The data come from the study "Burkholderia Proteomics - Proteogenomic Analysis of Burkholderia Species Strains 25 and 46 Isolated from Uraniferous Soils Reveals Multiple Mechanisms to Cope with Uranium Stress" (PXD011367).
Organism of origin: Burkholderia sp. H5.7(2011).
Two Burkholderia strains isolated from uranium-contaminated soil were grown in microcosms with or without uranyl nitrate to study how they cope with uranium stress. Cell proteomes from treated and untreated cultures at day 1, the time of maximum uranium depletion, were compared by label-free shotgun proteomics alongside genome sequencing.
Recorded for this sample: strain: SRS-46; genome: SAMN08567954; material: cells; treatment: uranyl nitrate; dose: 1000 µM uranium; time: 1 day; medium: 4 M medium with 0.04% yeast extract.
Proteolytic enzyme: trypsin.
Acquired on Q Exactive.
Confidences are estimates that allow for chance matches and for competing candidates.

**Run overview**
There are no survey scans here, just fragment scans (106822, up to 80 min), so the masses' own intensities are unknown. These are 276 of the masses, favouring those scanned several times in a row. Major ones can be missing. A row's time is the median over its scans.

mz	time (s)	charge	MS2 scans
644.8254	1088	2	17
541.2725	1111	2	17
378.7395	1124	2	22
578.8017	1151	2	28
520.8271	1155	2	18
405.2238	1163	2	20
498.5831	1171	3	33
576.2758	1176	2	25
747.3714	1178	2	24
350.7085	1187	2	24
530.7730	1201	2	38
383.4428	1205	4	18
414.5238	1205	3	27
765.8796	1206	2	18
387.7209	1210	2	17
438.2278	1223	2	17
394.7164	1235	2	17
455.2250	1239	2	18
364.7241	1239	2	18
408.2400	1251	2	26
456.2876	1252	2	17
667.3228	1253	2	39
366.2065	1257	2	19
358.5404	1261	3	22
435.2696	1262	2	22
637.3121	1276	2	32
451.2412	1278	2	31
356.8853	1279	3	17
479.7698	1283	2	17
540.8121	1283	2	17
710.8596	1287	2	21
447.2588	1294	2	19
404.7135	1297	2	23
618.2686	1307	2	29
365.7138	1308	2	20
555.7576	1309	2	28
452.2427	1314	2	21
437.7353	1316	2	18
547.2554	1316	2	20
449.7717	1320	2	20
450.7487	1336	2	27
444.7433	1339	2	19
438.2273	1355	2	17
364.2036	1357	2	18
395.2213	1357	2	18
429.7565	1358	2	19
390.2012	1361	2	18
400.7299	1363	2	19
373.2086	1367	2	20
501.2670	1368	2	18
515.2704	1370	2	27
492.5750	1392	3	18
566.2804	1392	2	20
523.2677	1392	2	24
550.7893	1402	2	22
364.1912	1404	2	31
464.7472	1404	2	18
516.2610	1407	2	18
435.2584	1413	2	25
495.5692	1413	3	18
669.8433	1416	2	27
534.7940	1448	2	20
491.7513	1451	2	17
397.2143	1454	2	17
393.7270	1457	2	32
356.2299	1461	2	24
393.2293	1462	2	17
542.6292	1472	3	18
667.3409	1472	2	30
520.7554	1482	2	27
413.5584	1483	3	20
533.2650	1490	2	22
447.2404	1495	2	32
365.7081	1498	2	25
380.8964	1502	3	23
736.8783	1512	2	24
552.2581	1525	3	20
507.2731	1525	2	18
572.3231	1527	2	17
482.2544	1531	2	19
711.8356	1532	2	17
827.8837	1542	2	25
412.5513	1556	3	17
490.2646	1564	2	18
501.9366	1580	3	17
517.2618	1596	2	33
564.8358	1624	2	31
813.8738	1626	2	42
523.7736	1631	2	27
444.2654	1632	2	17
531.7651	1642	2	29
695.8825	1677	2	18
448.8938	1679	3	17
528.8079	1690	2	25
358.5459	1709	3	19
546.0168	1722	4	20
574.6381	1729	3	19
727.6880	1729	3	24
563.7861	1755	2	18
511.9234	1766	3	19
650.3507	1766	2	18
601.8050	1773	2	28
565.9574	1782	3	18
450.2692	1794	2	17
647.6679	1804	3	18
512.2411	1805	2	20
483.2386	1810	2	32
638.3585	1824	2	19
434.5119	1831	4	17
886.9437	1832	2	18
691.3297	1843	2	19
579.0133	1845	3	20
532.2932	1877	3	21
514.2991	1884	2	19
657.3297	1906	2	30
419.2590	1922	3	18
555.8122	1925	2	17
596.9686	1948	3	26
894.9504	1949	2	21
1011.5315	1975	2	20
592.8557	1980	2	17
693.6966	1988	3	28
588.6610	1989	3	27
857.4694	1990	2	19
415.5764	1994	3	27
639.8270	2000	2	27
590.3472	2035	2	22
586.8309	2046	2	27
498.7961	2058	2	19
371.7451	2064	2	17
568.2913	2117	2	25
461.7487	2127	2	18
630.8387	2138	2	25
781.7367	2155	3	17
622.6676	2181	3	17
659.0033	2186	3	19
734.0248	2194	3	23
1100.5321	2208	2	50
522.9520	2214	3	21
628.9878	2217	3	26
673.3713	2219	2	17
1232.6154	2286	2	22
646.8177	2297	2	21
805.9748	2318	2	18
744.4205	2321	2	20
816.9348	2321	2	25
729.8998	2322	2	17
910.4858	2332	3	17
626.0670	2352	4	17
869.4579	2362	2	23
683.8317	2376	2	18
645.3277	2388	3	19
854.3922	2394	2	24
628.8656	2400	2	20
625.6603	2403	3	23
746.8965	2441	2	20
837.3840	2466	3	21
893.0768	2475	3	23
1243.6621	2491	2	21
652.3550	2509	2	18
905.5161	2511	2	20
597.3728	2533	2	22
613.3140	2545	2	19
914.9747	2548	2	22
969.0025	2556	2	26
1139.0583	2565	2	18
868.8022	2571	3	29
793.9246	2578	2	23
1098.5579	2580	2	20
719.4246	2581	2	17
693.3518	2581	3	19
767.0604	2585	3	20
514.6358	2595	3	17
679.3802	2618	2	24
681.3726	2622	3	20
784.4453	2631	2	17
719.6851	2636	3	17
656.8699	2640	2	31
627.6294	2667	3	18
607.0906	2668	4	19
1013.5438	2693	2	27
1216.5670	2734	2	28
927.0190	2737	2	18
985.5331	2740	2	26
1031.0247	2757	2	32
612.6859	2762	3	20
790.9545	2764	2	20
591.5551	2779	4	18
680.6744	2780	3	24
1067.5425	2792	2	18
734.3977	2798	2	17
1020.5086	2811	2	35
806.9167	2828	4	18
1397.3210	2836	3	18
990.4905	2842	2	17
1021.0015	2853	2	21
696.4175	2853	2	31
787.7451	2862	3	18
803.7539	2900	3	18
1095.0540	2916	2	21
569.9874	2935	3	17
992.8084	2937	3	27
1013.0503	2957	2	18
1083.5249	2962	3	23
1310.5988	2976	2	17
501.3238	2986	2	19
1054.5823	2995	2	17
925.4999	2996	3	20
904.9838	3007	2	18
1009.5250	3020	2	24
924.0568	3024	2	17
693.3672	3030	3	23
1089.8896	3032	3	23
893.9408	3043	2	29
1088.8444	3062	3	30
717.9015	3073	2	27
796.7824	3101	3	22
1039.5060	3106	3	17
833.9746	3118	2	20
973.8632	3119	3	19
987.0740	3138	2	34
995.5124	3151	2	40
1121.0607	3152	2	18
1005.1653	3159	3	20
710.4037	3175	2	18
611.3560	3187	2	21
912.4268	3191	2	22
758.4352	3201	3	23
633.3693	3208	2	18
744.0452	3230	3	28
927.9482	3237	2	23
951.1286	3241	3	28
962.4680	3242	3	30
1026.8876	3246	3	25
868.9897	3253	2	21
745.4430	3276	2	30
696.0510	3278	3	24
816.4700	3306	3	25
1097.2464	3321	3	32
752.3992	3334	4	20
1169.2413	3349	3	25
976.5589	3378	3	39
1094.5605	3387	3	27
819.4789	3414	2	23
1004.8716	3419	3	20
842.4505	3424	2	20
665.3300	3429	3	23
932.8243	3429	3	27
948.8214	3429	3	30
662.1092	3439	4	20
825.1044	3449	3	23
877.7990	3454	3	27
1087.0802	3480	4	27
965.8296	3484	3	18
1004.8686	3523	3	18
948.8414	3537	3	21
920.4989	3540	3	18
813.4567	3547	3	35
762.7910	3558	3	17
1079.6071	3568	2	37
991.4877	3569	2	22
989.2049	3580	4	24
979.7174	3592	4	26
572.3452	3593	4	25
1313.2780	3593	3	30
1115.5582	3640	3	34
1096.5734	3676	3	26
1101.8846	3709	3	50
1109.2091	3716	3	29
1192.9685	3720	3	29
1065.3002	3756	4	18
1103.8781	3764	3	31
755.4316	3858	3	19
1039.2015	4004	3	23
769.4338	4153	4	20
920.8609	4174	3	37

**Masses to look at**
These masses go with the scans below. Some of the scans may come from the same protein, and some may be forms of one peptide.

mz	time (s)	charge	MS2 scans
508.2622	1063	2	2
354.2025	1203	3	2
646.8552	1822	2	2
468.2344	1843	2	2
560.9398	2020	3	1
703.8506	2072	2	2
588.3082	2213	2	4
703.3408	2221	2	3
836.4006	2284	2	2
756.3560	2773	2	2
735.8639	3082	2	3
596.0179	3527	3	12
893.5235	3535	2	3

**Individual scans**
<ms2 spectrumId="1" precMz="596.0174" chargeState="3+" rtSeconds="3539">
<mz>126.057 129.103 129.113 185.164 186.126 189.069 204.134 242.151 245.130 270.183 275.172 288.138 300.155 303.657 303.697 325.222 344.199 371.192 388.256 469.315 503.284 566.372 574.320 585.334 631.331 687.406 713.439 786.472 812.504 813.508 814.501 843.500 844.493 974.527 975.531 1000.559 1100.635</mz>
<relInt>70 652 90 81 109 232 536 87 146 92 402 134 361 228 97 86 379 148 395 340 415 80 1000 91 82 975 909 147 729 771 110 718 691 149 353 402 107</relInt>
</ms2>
Proposed sequence: KVQLPFVMGVIADLAGK [confident, 99%]
What each peak is:
ion	m/z
y2+ +GK	204.134
y3+ +A	275.172
y4+ +L	388.256
y5+ +D	503.284
y6+ +A	574.320
y7+ +I	687.406
y8+ +V	786.472
y9+ +G	843.500
y10+ +M	974.527
b4+	469.315
b5+ +P	566.372
b6+ +F	713.439
b7+ +V	812.504
b9+ +MG	1000.559
y1-H2O+	129.103
MG internal	189.069
QL internal	242.151
PF internal	245.130
GVI internal	270.183
VMG internal	288.138
IAD internal	300.155
PFV internal	344.199
ADLA internal	371.192
PFVMGV internal	631.331

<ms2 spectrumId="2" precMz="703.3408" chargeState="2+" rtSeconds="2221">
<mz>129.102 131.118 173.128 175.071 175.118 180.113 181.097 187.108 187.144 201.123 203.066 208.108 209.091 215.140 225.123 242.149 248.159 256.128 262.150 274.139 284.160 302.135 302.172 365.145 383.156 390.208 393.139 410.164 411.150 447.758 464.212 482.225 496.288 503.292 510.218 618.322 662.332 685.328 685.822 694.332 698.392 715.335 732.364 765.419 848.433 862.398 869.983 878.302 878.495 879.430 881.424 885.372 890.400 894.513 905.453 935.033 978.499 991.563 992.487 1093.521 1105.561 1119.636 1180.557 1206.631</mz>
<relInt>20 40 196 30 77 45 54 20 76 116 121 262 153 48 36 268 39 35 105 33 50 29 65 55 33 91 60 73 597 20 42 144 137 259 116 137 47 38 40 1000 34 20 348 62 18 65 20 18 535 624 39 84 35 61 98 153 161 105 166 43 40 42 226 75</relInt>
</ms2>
Proposed sequence: QPSDVFNDLQSR [confident, 99%]
What each peak is:
ion	m/z
y1+ +R	175.118
y2+ +S	262.150
y3+ +Q	390.208
y4+ +L	503.292
y5+ +D	618.322
y6+ +N	732.364
y7+ +F	879.430
y8+ +V	978.499
y9+ +D	1093.521
y10+ +S	1180.557
y6-NH3+	715.335
y7-NH3+	862.398
b2-H2O+	208.108
b2-NH3+	209.091
b4-H2O+	410.164
b4-NH3+	411.150
b5-NH3+	510.218
b8-H2O+	885.372
prec-H2O++	694.332
SD-CO internal	175.071
SD internal	203.066
LQ internal	242.149
SDV internal	302.135

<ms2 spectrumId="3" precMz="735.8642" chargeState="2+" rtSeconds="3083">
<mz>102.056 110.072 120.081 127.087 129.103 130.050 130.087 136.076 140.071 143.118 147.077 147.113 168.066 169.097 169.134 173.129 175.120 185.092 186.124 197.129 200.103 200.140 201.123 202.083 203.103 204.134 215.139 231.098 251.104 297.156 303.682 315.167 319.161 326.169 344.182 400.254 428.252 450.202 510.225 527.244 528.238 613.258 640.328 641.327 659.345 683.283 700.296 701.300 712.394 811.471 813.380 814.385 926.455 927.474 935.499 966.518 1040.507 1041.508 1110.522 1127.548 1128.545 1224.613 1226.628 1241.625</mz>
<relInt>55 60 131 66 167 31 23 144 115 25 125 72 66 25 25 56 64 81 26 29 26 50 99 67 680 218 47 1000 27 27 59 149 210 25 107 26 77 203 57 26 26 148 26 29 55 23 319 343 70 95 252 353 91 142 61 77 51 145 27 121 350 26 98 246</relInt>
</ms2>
Proposed sequence: TELSNLLSYMDGK [confident, 99%]
What each peak is:
ion	m/z
y1+ +K	147.113
y2+ +G	204.134
y3+ +D	319.161
y4+ +M	450.202
y5+ +Y	613.258
y6+ +S	700.296
y7+ +L	813.380
y8+ +L	926.455
y9+ +N	1040.507
y10+ +S	1127.548
b2+ +TE	231.098
b3+ +L	344.182
y1-H2O+	129.103
y1-NH3+	130.087
y2-H2O+	186.124
y10-NH3+	1110.522
b3-H2O+	326.169
b5-H2O+	527.244
b6-H2O+	640.328
a2+	203.103
LS-CO internal	173.129
LS internal	201.123
SN internal	202.083
SY internal	251.104
LSN-H2O internal	297.156
LSN internal	315.167
LSNL internal	428.252
imm E	102.056
imm Y	136.076

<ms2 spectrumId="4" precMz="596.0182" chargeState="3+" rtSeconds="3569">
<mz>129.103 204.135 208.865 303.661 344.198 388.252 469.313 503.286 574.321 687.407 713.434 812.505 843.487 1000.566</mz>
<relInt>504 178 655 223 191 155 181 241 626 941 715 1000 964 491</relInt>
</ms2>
The same precursor as scan 1 and at about the same time. Shared peaks include that scan's b7+, b9+, y2+, y4+, y5+, y6+, y7+ and y9+.
Proposed sequence: KVQLPFVMGVIADLAGK [confident, 99%]
What each peak is:
ion	m/z
y2+ +GK	204.135
y4+ +LA	388.252
y5+ +D	503.286
y6+ +A	574.321
y7+ +I	687.407
y9+ +GV	843.487
b4+	469.313
b6+ +PF	713.434
b7+ +V	812.505
b9+ +MG	1000.566
y1-H2O+	129.103
PFV internal	344.198

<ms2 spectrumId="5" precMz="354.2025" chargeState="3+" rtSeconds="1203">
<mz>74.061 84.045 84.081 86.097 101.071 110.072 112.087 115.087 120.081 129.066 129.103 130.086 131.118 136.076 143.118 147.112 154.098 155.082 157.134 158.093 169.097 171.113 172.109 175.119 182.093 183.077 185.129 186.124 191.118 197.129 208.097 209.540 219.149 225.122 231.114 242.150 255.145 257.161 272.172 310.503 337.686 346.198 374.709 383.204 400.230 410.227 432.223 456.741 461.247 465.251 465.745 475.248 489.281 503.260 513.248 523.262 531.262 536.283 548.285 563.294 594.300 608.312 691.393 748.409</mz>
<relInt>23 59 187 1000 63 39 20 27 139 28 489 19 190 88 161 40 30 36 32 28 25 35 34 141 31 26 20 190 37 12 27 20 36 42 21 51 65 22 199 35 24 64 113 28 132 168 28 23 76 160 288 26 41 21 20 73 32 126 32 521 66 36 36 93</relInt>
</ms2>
Proposed sequence: LQAGKYQPR [confident, 99%]
What each peak is:
ion	m/z
y1+ +R	175.119
y2+ +P	272.172
y3+ +Q	400.230
y4+ +Y	563.294
y5+ +K	691.393
y5++	346.198
y6+ +G	748.409
y6++	374.709
y7++ +A	410.227
b2+ +LQ	242.150
y1-NH3+	158.093
y2-NH3+	255.145
y3-NH3+	383.204
y5-NH3++	337.686
y8-NH3++	465.745
b2-NH3+	225.122
AG internal	129.066
GK internal	186.124
AGK internal	257.161
imm Q-NH3	84.045
imm K-NH3	84.081
imm L/I	86.097
imm Q	101.071
imm R-NH3	112.087
imm Y	136.076

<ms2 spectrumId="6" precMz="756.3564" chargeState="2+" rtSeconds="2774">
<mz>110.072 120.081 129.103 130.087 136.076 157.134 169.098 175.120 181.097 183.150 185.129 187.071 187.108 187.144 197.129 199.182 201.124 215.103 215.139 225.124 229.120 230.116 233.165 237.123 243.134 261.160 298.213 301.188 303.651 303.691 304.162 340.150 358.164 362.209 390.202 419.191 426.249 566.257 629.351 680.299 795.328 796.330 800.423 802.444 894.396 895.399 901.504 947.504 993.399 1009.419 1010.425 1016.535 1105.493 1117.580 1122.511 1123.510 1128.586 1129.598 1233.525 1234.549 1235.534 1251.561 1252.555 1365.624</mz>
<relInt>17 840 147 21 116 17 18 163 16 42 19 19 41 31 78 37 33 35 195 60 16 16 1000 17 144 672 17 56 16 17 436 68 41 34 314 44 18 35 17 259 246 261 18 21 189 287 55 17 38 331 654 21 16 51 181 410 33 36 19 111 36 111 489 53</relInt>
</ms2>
Proposed sequence: FLEIDVDNFDER [confident, 99%]
What each peak is:
ion	m/z
y1+ +R	175.120
y2+ +E	304.162
y3+ +D	419.191
y4+ +F	566.257
y5+ +N	680.299
y6+ +D	795.328
y7+ +V	894.396
y8+ +D	1009.419
y9+ +I	1122.511
y10+ +E	1251.561
b2+ +FL	261.160
b3+ +E	390.202
a2+	233.165
a3+	362.209
DV-CO internal	187.108
ID-CO internal	201.124
DV internal	215.103
LE-CO internal	215.139
LE-H2O internal	225.124
ID internal	229.120
LE internal	243.134
EID-H2O internal	340.150
EID internal	358.164
imm F	120.081

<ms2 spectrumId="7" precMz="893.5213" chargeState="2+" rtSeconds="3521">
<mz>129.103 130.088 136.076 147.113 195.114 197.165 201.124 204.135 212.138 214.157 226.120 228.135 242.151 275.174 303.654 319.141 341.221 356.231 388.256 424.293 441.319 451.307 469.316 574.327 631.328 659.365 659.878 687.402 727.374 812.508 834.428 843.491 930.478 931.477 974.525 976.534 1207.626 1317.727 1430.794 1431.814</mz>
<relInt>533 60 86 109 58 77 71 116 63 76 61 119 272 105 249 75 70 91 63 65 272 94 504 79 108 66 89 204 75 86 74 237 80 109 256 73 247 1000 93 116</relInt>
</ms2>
The same neutral mass as scan 1, in a different charge state and at about the same time. The peaks in common include scan 1's b7+, y2+, y3+, y4+, y6+, y7+, y9+ and y10+.
Proposed sequence: KVQLPFVMGVIADLAGK [confident, 99%]
What each peak is:
ion	m/z
y1+ +K	147.113
y2+ +G	204.135
y3+ +A	275.174
y4+ +L	388.256
y6+ +AD	574.327
y7+ +I	687.402
y9+ +GV	843.491
y10+ +M	974.525
y13+ +PFV	1317.727
y13++	659.365
y14+ +L	1430.794
b3+ +KVQ	356.231
b4+ +L	469.316
b7+ +PFV	812.508
y1-H2O+	129.103
y1-NH3+	130.088
b4-H2O+	451.307
a4+	441.319
QL-CO internal	214.157
VQ internal	228.135
QL internal	242.151
VQL internal	341.221
PFVMGV internal	631.328

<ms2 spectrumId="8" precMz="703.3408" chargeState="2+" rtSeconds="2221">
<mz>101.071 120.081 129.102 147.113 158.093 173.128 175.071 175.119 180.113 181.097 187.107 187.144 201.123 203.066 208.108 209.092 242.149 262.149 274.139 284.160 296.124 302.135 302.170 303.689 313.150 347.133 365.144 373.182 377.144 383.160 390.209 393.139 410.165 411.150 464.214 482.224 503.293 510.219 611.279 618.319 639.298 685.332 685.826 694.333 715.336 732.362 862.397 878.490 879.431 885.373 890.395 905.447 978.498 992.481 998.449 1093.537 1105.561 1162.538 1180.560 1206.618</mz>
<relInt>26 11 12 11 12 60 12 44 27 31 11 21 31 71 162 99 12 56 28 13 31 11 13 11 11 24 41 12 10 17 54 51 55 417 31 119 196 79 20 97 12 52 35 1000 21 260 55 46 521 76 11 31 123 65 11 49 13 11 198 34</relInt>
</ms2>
Same precursor as scan 2 and at about the same time. Shared peaks include scan 2's y2+, y3+, y4+, y5+, y6+, y7+, y8+ and y10+.
Proposed sequence: QPSDVFNDLQSR [confident, 99%]
What each peak is:
ion	m/z
y1+ +R	175.119
y2+ +S	262.149
y3+ +Q	390.209
y4+ +L	503.293
y5+ +D	618.319
y6+ +N	732.362
y7+ +F	879.431
y8+ +V	978.498
y10+ +SD	1180.560
b3+ +QPS	313.150
y1-NH3+	158.093
y3-NH3+	373.182
y6-NH3+	715.336
y7-NH3+	862.397
y10-H2O+	1162.538
b2-H2O+	208.108
b2-NH3+	209.092
b3-NH3+	296.124
b4-H2O+	410.165
b4-NH3+	411.150
b5-NH3+	510.219
b8-H2O+	885.373
b9-H2O+	998.449
a1+	101.071
prec-H2O++	694.333
SD-CO internal	175.071
SD internal	203.066
LQ internal	242.149
SDV internal	302.135
FND internal	377.144
imm F	120.081

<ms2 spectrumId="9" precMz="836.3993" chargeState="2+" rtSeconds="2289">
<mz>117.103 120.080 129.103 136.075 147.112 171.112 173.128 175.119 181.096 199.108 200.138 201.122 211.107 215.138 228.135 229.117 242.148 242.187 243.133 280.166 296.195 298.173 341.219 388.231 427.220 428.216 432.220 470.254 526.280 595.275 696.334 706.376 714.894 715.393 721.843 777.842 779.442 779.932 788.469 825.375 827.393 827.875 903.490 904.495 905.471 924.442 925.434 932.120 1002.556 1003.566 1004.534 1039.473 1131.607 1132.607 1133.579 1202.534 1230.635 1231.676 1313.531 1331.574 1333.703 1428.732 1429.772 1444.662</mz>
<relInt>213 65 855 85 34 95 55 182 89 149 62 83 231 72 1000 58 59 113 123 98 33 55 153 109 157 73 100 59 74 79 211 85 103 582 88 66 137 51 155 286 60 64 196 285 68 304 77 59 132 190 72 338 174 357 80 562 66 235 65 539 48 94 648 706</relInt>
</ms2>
Proposed sequence: VQIEYDVETYGAER [confident, 99%]
What each peak is:
ion	m/z
y1+ +R	175.119
y4+ +GAE	432.220
y6+ +TY	696.334
y7+ +E	825.375
y8+ +V	924.442
y9+ +D	1039.473
y10+ +Y	1202.534
y11+ +E	1331.574
y12+ +I	1444.662
b2+ +VQ	228.135
b3+ +I	341.219
b2-NH3+	211.107
a2+	200.138
prec-H2O++	827.393
VE-CO internal	201.122
IE-CO internal	215.138
VE internal	229.117
QI internal	242.148
IE internal	243.133
imm Y	136.075
Likely also present: LKPTVEVDSSLIGGVR/2 at m/z 835.48, with b2+ 242.187, y4+ 388.231, y8+ 788.469, y9+ 903.490, y10+ 1002.556, y11+ 1131.607

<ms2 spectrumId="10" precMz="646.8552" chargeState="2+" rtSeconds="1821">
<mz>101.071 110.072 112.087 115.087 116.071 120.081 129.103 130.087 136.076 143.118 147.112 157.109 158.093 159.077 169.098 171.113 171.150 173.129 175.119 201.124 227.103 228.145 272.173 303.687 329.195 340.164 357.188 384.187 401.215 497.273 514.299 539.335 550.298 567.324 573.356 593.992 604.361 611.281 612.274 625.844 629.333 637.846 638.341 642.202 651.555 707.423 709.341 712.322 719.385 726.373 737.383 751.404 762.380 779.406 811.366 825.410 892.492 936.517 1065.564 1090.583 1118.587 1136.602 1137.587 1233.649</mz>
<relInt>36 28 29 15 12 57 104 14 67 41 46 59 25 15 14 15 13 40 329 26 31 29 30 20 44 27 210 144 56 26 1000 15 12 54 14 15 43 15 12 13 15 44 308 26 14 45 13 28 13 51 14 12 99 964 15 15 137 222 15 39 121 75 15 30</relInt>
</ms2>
Proposed sequence: RAEPLPDLPER [confident, 99%]
What each peak is:
ion	m/z
y1+ +R	175.119
y3+ +PE	401.215
y4+ +L	514.299
y5+ +D	629.333
y6+ +P	726.373
y8+ +PL	936.517
y9+ +E	1065.564
y10+ +A	1136.602
b2+ +RA	228.145
b3+ +E	357.188
b5+ +PL	567.324
b7+ +PD	779.406
b8+ +L	892.492
b10+ +PE	1118.587
y1-H2O+	157.109
y1-NH3+	158.093
y3-NH3+	384.187
y4-NH3+	497.273
b3-NH3+	340.164
b5-NH3+	550.298
b7-NH3+	762.380
a3+	329.195
a5+	539.335
prec-H2O++	637.846
prec-NH3++	638.341
EP internal	227.103
imm R-NH3	112.087

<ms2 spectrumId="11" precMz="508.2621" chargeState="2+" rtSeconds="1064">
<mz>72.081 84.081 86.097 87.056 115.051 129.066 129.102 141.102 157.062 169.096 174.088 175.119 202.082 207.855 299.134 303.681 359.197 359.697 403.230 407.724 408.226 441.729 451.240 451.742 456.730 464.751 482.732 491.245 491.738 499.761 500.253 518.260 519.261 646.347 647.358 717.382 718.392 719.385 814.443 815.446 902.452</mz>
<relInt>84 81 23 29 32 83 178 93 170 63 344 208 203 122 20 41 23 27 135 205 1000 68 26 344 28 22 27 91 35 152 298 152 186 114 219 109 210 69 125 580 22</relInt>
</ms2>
Proposed sequence: NSPAKDVER [confident, 99%]
What each peak is:
ion	m/z
y1+ +R	175.119
y3+ +VE	403.230
y4+ +D	518.260
y5+ +K	646.347
y6+ +A	717.382
y6++	359.197
y7+ +P	814.443
y7++	407.724
y8++ +S	451.240
b2+ +NS	202.082
b3+ +P	299.134
a1+	87.056
a2+	174.088
imm V	72.081
imm K-NH3	84.081

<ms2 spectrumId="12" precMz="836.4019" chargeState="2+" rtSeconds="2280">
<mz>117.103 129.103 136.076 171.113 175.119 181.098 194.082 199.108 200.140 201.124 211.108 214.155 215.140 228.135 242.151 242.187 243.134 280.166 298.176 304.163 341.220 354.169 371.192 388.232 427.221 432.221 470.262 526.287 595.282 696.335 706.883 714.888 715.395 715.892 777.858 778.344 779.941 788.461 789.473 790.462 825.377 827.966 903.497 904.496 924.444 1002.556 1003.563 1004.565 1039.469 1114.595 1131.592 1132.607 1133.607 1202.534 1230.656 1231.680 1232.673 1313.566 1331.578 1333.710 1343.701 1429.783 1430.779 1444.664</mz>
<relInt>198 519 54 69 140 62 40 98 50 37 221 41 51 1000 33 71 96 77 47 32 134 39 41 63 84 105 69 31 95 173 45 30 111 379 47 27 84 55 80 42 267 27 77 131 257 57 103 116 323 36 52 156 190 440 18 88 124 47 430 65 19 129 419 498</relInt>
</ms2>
Same precursor as scan 9 and at about the same time. The peaks in common include scan 9's y4+, y6+, y7+, y8+, y9+, y10+, y11+ and y12+.
Proposed sequence: VQIEYDVETYGAER [confident, 99%]
What each peak is:
ion	m/z
y1+ +R	175.119
y2+ +E	304.163
y4+ +GA	432.221
y5+ +Y	595.282
y6+ +T	696.335
y7+ +E	825.377
y8+ +V	924.444
y9+ +D	1039.469
y10+ +Y	1202.534
y11+ +E	1331.578
y12+ +I	1444.664
b2+ +VQ	228.135
b3+ +I	341.220
b4+ +E	470.262
y11-H2O+	1313.566
y13-H2O++	777.858
y13-NH3++	778.344
b2-NH3+	211.108
a2+	200.140
QI-CO internal	214.155
IE-CO internal	215.140
QI internal	242.151
IE internal	243.134
QIE internal	371.192
imm Y	136.076
Likely also present: LKPTVEVDSSLIGGVR/2 at m/z 835.48, with b2+ 242.187, y4+ 388.232, y8+ 788.461, y9+ 903.497, y10+ 1002.556

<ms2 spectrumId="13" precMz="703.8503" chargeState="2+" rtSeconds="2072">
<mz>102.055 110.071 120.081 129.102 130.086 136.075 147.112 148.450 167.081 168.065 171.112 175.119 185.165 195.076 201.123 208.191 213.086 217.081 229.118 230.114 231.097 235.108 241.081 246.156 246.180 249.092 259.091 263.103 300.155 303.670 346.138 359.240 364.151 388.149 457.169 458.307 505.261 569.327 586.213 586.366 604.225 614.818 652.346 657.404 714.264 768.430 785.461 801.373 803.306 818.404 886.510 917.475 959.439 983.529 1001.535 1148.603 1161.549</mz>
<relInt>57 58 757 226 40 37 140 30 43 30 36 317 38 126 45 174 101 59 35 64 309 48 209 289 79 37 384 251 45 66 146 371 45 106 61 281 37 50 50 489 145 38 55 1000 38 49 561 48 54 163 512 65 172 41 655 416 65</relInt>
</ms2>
Proposed sequence: EEFDTQAQVLAR [confident, 99%]
What each peak is:
ion	m/z
y1+ +R	175.119
y2+ +A	246.156
y3+ +L	359.240
y4+ +V	458.307
y5+ +Q	586.366
y6+ +A	657.404
y7+ +Q	785.461
y8+ +T	886.510
y9+ +D	1001.535
y10+ +F	1148.603
b2+ +EE	259.091
b10+	1161.549
y7-NH3+	768.430
y9-H2O+	983.529
b2-H2O+	241.081
b3-H2O+	388.149
b5-H2O+	604.225
a1+	102.055
a2+	231.097
DT internal	217.081
TQ internal	230.114
FD-CO internal	235.108
FD internal	263.103
FDT-H2O internal	346.138
FDT internal	364.151
imm F	120.081

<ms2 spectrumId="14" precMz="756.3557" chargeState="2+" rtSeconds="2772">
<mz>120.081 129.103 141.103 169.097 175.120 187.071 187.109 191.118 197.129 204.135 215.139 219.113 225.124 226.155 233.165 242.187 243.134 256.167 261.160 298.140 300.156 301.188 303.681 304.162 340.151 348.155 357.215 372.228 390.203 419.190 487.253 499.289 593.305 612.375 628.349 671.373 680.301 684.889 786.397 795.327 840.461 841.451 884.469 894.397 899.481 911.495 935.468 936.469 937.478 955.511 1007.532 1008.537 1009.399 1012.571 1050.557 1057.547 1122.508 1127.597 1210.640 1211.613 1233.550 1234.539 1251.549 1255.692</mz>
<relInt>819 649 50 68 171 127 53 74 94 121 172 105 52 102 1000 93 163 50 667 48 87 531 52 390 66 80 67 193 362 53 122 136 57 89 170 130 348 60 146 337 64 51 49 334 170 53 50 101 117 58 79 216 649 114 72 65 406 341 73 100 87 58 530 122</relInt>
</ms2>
Same precursor as scan 6 and at about the same time. Shared peaks include scan 6's y1+, y2+, y3+, y5+, y6+, y7+, y9+ and y10+.
Proposed sequence: FLEIDVDNFDER [confident, 99%]
What each peak is:
ion	m/z
y1+ +R	175.120
y2+ +E	304.162
y3+ +D	419.190
y5+ +NF	680.301
y6+ +D	795.327
y7+ +V	894.397
y9+ +ID	1122.508
y10+ +E	1251.549
b2+ +FL	261.160
b3+ +E	390.203
y10-H2O+	1233.550
a2+	233.165
LE-CO internal	215.139
LE-H2O internal	225.124
LE internal	243.134
imm F	120.081

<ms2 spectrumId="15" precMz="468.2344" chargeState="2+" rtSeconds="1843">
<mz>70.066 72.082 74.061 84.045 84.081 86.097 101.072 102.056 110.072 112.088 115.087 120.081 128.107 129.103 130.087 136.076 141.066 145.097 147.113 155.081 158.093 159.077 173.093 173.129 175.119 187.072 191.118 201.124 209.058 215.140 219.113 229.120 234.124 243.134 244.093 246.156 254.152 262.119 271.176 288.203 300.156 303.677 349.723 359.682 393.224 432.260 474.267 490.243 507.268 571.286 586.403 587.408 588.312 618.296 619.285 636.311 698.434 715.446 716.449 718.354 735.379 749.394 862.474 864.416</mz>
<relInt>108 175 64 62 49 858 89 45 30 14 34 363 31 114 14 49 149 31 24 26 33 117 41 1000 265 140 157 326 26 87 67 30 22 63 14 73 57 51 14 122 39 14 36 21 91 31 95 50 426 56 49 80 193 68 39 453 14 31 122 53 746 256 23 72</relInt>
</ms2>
Proposed sequence: ADLENFAR [confident, 99%]
What each peak is:
ion	m/z
y1+ +R	175.119
y2+ +A	246.156
y3+ +F	393.224
y4+ +N	507.268
y5+ +E	636.311
y6+ +L	749.394
y7+ +D	864.416
b2+ +AD	187.072
b3+ +L	300.156
y1-NH3+	158.093
y4-NH3+	490.243
y5-H2O+	618.296
y5-NH3+	619.285
a2+	159.077
FA-CO internal	191.118
DL-CO internal	201.124
LE-CO internal	215.140
FA internal	219.113
DL internal	229.120
NF-CO internal	234.124
LE internal	243.134
EN internal	244.093
NF internal	262.119
imm E-H2O	84.045
imm L/I	86.097
imm E	102.056
imm R-NH3	112.088
imm F	120.081

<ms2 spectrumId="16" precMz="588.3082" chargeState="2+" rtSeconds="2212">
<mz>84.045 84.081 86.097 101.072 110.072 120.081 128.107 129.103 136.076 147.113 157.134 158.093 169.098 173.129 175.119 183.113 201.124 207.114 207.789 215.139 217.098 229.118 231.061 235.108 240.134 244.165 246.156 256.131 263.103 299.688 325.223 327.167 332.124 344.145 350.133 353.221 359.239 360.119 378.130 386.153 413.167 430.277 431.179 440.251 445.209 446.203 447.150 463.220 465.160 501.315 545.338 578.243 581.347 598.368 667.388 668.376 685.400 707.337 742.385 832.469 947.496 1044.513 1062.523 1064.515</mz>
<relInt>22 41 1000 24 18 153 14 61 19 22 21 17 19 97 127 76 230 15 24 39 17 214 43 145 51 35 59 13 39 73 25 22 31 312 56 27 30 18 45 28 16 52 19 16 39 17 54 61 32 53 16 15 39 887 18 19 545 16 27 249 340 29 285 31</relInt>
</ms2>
Proposed sequence: IDDFSPAAIAR [confident, 99%]
What each peak is:
ion	m/z
y1+ +R	175.119
y2+ +A	246.156
y3+ +I	359.239
y4+ +A	430.277
y5+ +A	501.315
y6+ +P	598.368
y6++	299.688
y7+ +S	685.400
y8+ +F	832.469
y9+ +D	947.496
y10+ +D	1062.523
b2+ +ID	229.118
b3+ +D	344.145
b5+ +FS	578.243
y1-NH3+	158.093
y6-NH3+	581.347
y7-H2O+	667.388
y7-NH3+	668.376
y10-H2O+	1044.513
a2+	201.124
PA internal	169.098
FS-CO internal	207.114
FS-H2O internal	217.098
DD internal	231.061
FS internal	235.108
PAA internal	240.134
SPA internal	256.131
DF internal	263.103
SPAA internal	327.167
DFS-H2O internal	332.124
DFS internal	350.133
PAAI internal	353.221
DDF internal	378.130
DDFS internal	465.160
imm L/I	86.097
imm F	120.081

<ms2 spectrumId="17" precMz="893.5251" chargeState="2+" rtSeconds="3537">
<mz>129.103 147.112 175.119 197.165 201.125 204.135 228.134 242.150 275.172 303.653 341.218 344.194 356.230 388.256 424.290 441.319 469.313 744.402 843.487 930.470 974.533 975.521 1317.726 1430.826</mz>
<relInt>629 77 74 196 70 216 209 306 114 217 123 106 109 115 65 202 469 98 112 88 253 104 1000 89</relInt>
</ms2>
Same neutral mass as scan 4, at another charge. The peaks in common include that scan's b4+, y2+, y4+ and y9+.
Proposed sequence: KVQLPFVMGVIADLAGK [confident, 99%]
What each peak is:
ion	m/z
y1+ +K	147.112
y2+ +G	204.135
y3+ +A	275.172
y4+ +L	388.256
y9+	843.487
y10+ +M	974.533
y13+ +PFV	1317.726
b3+ +KVQ	356.230
b4+ +L	469.313
y1-H2O+	129.103
a4+	441.319
VQ internal	228.134
QL internal	242.150
VQL internal	341.218

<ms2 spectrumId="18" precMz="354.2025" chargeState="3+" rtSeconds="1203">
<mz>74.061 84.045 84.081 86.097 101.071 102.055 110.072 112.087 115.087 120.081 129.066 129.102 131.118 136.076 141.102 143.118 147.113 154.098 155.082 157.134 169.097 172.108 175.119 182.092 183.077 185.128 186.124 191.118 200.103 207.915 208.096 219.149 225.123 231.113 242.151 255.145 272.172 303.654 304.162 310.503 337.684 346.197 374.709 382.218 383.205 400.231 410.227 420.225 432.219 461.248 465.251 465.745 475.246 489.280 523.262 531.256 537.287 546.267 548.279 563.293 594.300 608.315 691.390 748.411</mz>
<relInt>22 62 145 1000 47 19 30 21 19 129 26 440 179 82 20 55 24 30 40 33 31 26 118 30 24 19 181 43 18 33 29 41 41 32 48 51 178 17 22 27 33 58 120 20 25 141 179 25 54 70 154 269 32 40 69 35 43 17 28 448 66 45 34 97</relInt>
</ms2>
The same precursor as scan 5 and at about the same time. The peaks in common include that scan's y2+, y3+, y4+, y5+, y5++, y6+, y6++ and y7++.
Proposed sequence: LQAGKYQPR [confident, 99%]
What each peak is:
ion	m/z
y1+ +R	175.119
y2+ +P	272.172
y3+ +Q	400.231
y4+ +Y	563.293
y5+ +K	691.390
y5++	346.197
y6+ +G	748.411
y6++	374.709
y7++ +A	410.227
b2+ +LQ	242.151
y2-NH3+	255.145
y3-H2O+	382.218
y3-NH3+	383.205
y4-NH3+	546.267
y5-NH3++	337.684
y8-NH3++	465.745
b2-NH3+	225.123
AG internal	129.066
QA-CO internal	172.108
GK internal	186.124
QA internal	200.103
KYQ internal	420.225
imm Q-NH3	84.045
imm K-NH3	84.081
imm L/I	86.097
imm Q	101.071
imm R-NH3	112.087
imm Y	136.076

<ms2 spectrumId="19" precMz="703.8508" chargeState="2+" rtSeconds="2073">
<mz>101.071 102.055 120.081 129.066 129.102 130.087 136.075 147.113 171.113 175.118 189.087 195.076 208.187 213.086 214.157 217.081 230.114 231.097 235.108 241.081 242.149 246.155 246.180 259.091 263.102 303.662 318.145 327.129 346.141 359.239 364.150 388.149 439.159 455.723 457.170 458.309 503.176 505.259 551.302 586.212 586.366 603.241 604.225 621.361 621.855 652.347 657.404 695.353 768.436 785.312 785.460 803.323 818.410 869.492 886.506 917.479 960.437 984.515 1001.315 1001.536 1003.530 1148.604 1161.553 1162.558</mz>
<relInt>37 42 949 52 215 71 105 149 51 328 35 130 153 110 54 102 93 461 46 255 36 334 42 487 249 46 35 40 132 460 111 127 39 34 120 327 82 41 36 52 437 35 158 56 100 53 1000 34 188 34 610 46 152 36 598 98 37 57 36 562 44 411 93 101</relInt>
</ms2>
The same precursor as scan 13 and at about the same time. Shared peaks include scan 13's y3+, y4+, y5+, y6+, y7+, y8+, y9+ and y10+.
Proposed sequence: EEFDTQAQVLAR [confident, 99%]
What each peak is:
ion	m/z
y1+ +R	175.118
y2+ +A	246.155
y3+ +L	359.239
y4+ +V	458.309
y5+ +Q	586.366
y6+ +A	657.404
y7+ +Q	785.460
y8+ +T	886.506
y9+ +D	1001.536
y10+ +F	1148.604
b2+ +EE	259.091
y7-NH3+	768.436
y9-NH3+	984.515
b2-H2O+	241.081
b3-H2O+	388.149
b4-H2O+	503.176
b5-H2O+	604.225
b7-H2O+	803.323
a1+	102.055
a2+	231.097
DT-CO internal	189.087
DT internal	217.081
TQ internal	230.114
FD-CO internal	235.108
FD internal	263.102
FDT-H2O internal	346.141
FDT internal	364.150
imm Q	101.071
imm F	120.081

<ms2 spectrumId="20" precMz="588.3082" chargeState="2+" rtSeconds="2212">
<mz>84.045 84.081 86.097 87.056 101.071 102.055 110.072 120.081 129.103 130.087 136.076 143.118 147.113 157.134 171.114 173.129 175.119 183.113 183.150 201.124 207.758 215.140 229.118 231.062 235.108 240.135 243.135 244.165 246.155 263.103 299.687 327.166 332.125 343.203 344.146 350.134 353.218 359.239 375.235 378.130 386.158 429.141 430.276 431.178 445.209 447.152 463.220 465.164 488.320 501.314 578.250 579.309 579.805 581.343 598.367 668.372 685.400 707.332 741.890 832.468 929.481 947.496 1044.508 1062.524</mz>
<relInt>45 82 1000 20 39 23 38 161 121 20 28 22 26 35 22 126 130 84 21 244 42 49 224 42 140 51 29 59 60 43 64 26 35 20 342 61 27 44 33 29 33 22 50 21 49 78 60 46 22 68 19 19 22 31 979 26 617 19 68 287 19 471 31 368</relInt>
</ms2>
Same precursor as scan 16 and at about the same time. The peaks in common include scan 16's y4+, y5+, y6+, y6++, y7+, y8+, y9+ and y10+.
Proposed sequence: IDDFSPAAIAR [confident, 99%]
What each peak is:
ion	m/z
y1+ +R	175.119
y2+ +A	246.155
y3+ +I	359.239
y4+ +A	430.276
y5+ +A	501.314
y6+ +P	598.367
y6++	299.687
y7+ +S	685.400
y7++	343.203
y8+ +F	832.468
y9+ +D	947.496
y10+ +D	1062.524
b2+ +ID	229.118
b3+ +D	344.146
b5+ +FS	578.250
y6-NH3+	581.343
y7-NH3+	668.372
y9-H2O+	929.481
y10-H2O+	1044.508
a2+	201.124
DD internal	231.062
FS internal	235.108
PAA internal	240.135
DF internal	263.103
SPAA internal	327.166
DFS-H2O internal	332.125
DFS internal	350.134
PAAI internal	353.218
DDF internal	378.130
DDFS internal	465.164
imm L/I	86.097
imm F	120.081

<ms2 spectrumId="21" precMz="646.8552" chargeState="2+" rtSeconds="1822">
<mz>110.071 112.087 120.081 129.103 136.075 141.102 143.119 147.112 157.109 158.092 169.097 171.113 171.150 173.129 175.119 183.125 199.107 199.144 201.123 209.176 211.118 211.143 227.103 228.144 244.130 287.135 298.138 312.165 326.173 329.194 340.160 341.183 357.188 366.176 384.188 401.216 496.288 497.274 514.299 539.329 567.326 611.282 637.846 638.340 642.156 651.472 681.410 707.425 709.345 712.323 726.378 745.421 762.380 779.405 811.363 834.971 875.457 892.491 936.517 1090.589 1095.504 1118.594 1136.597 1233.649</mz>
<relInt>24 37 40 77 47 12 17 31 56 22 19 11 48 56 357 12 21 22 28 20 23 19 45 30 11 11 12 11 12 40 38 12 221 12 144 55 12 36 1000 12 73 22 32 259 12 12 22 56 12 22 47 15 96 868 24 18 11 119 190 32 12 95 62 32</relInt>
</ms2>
Same precursor as scan 10 and at about the same time. Recurring here: that scan's b8+, b10+, y1+, y3+, y4+, y6+, y8+ and y10+.
Proposed sequence: RAEPLPDLPER [confident, 99%]
What each peak is:
ion	m/z
y1+ +R	175.119
y3+ +PE	401.216
y4+ +L	514.299
y6+ +PD	726.378
y8+ +PL	936.517
y10+ +AE	1136.597
b2+ +RA	228.144
b3+ +E	357.188
b5+ +PL	567.326
b7+ +PD	779.405
b8+ +L	892.491
b10+ +PE	1118.594
y1-H2O+	157.109
y1-NH3+	158.092
y2-NH3+	287.135
y3-NH3+	384.188
y4-H2O+	496.288
y4-NH3+	497.274
b2-NH3+	211.118
b3-NH3+	340.160
b7-NH3+	762.380
b8-NH3+	875.457
a3+	329.194
a5+	539.329
a10+	1090.589
prec-H2O++	637.846
prec-NH3++	638.340
EP-CO internal	199.107
PL internal	211.143
EP internal	227.103
AEP internal	298.138
LPD internal	326.173
imm R-NH3	112.087

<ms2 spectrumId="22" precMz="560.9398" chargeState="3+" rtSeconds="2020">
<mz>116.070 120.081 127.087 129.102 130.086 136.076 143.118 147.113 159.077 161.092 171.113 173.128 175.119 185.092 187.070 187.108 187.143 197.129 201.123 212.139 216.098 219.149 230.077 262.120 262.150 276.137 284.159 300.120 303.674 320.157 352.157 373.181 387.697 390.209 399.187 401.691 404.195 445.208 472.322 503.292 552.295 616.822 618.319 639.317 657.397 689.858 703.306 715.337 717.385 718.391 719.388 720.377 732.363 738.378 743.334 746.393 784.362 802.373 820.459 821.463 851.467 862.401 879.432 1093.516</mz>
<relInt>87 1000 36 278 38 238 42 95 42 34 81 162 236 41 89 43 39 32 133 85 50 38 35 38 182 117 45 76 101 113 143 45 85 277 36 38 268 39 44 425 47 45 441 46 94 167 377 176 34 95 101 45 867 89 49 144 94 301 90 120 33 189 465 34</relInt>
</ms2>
Compared with scan 2, this peptide measures about 275.13 Da heavier. The peaks in common include scan 2's y1+, y2+, y3+, y4+, y5+, y6+, y7+ and y9+.
Proposed sequence: M(ox)KQPSDVFNDLQSR [confident, 99%]
What each peak is:
ion	m/z
y1+ +R	175.119
y2+ +S	262.150
y3+ +Q	390.209
y4+ +L	503.292
y5+ +D	618.319
y6+ +N	732.363
y7+ +F	879.432
y9+ +DV	1093.516
b2+ +M(ox)K	276.137
b3+ +Q	404.195
b6+ +PSD	703.306
b6++	352.157
b7+ +V	802.373
b7++	401.691
y3-NH3+	373.181
y6-NH3+	715.337
y7-NH3+	862.401
b2-CH4SO+	212.139
b7-CH4SO+	738.378
b7-H2O+	784.362
PS internal	185.092
QS internal	216.098
ND internal	230.077
FN internal	262.120
PSD internal	300.120
PSDV internal	399.187
imm F	120.081

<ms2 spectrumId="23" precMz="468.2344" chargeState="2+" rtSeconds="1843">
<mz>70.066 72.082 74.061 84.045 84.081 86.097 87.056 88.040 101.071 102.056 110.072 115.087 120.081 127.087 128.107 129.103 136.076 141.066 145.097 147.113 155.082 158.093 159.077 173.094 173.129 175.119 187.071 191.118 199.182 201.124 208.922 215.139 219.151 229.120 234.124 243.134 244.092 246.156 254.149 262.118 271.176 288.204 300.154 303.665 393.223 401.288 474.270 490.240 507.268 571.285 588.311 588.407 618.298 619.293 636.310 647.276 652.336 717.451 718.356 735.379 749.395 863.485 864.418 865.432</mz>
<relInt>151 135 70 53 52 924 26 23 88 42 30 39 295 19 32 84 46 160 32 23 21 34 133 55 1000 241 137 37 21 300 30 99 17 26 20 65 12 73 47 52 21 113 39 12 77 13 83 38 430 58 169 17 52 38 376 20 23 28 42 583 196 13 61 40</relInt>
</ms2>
Same precursor as scan 15 and at about the same time. Recurring here: scan 15's b3+, y1+, y2+, y3+, y4+, y5+, y6+ and y7+.
Proposed sequence: ADLENFAR [confident, 99%]
What each peak is:
ion	m/z
y1+ +R	175.119
y2+ +A	246.156
y3+ +F	393.223
y4+ +N	507.268
y5+ +E	636.310
y6+ +L	749.395
y7+ +D	864.418
b2+ +AD	187.071
b3+ +L	300.154
y1-NH3+	158.093
y4-NH3+	490.240
y5-H2O+	618.298
a2+	159.077
DL-CO internal	201.124
LE-CO internal	215.139
DL internal	229.120
NF-CO internal	234.124
LE internal	243.134
EN internal	244.092
NF internal	262.118
imm E-H2O	84.045
imm L/I	86.097
imm N	87.056
imm D	88.040
imm E	102.056
imm F	120.081

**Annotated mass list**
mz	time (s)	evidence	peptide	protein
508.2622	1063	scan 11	NSPAKDVER	yqiC
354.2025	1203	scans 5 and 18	LQAGKYQPR	Chromosome partitioning protein ParB (A0A1B4LGP2)
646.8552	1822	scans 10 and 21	RAEPLPDLPER	tssB-6
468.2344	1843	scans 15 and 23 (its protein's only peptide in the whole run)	ADLENFAR	metF (rests on one peptide)
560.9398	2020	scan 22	M(ox)KQPSDVFNDLQSR	yqiC
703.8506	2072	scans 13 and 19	EEFDTQAQVLAR	yqiC
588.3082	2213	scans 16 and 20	IDDFSPAAIAR	tssB-6
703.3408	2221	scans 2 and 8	QPSDVFNDLQSR	yqiC
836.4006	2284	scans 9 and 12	VQIEYDVETYGAER	tssB-6
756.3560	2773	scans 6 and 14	FLEIDVDNFDER	tssB-6
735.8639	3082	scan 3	TELSNLLSYMDGK	tssB-6
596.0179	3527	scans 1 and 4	KVQLPFVMGVIADLAGK	a variant or close relative of tssB-6
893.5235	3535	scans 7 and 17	KVQLPFVMGVIADLAGK	a variant or close relative of tssB-6

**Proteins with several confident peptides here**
- Scans 1, 3, 4, 6, 7, 9, 10, 12, 14, 16, 17, 20 and 21: 6 peptides of Type VI secretion system (tssB-6, A0AAE8NBT6, Burkholderia cepacia) or of its close relatives.
- Scans 2, 8, 11, 13, 19 and 22: 4 peptides of Ubiquinone biosynthesis accessory factor UbiK (yqiC, A0AAE8T4D4, Burkholderia cepacia). These scans cover residues 1-14, 21-29 and 48-59 of its 83 residues.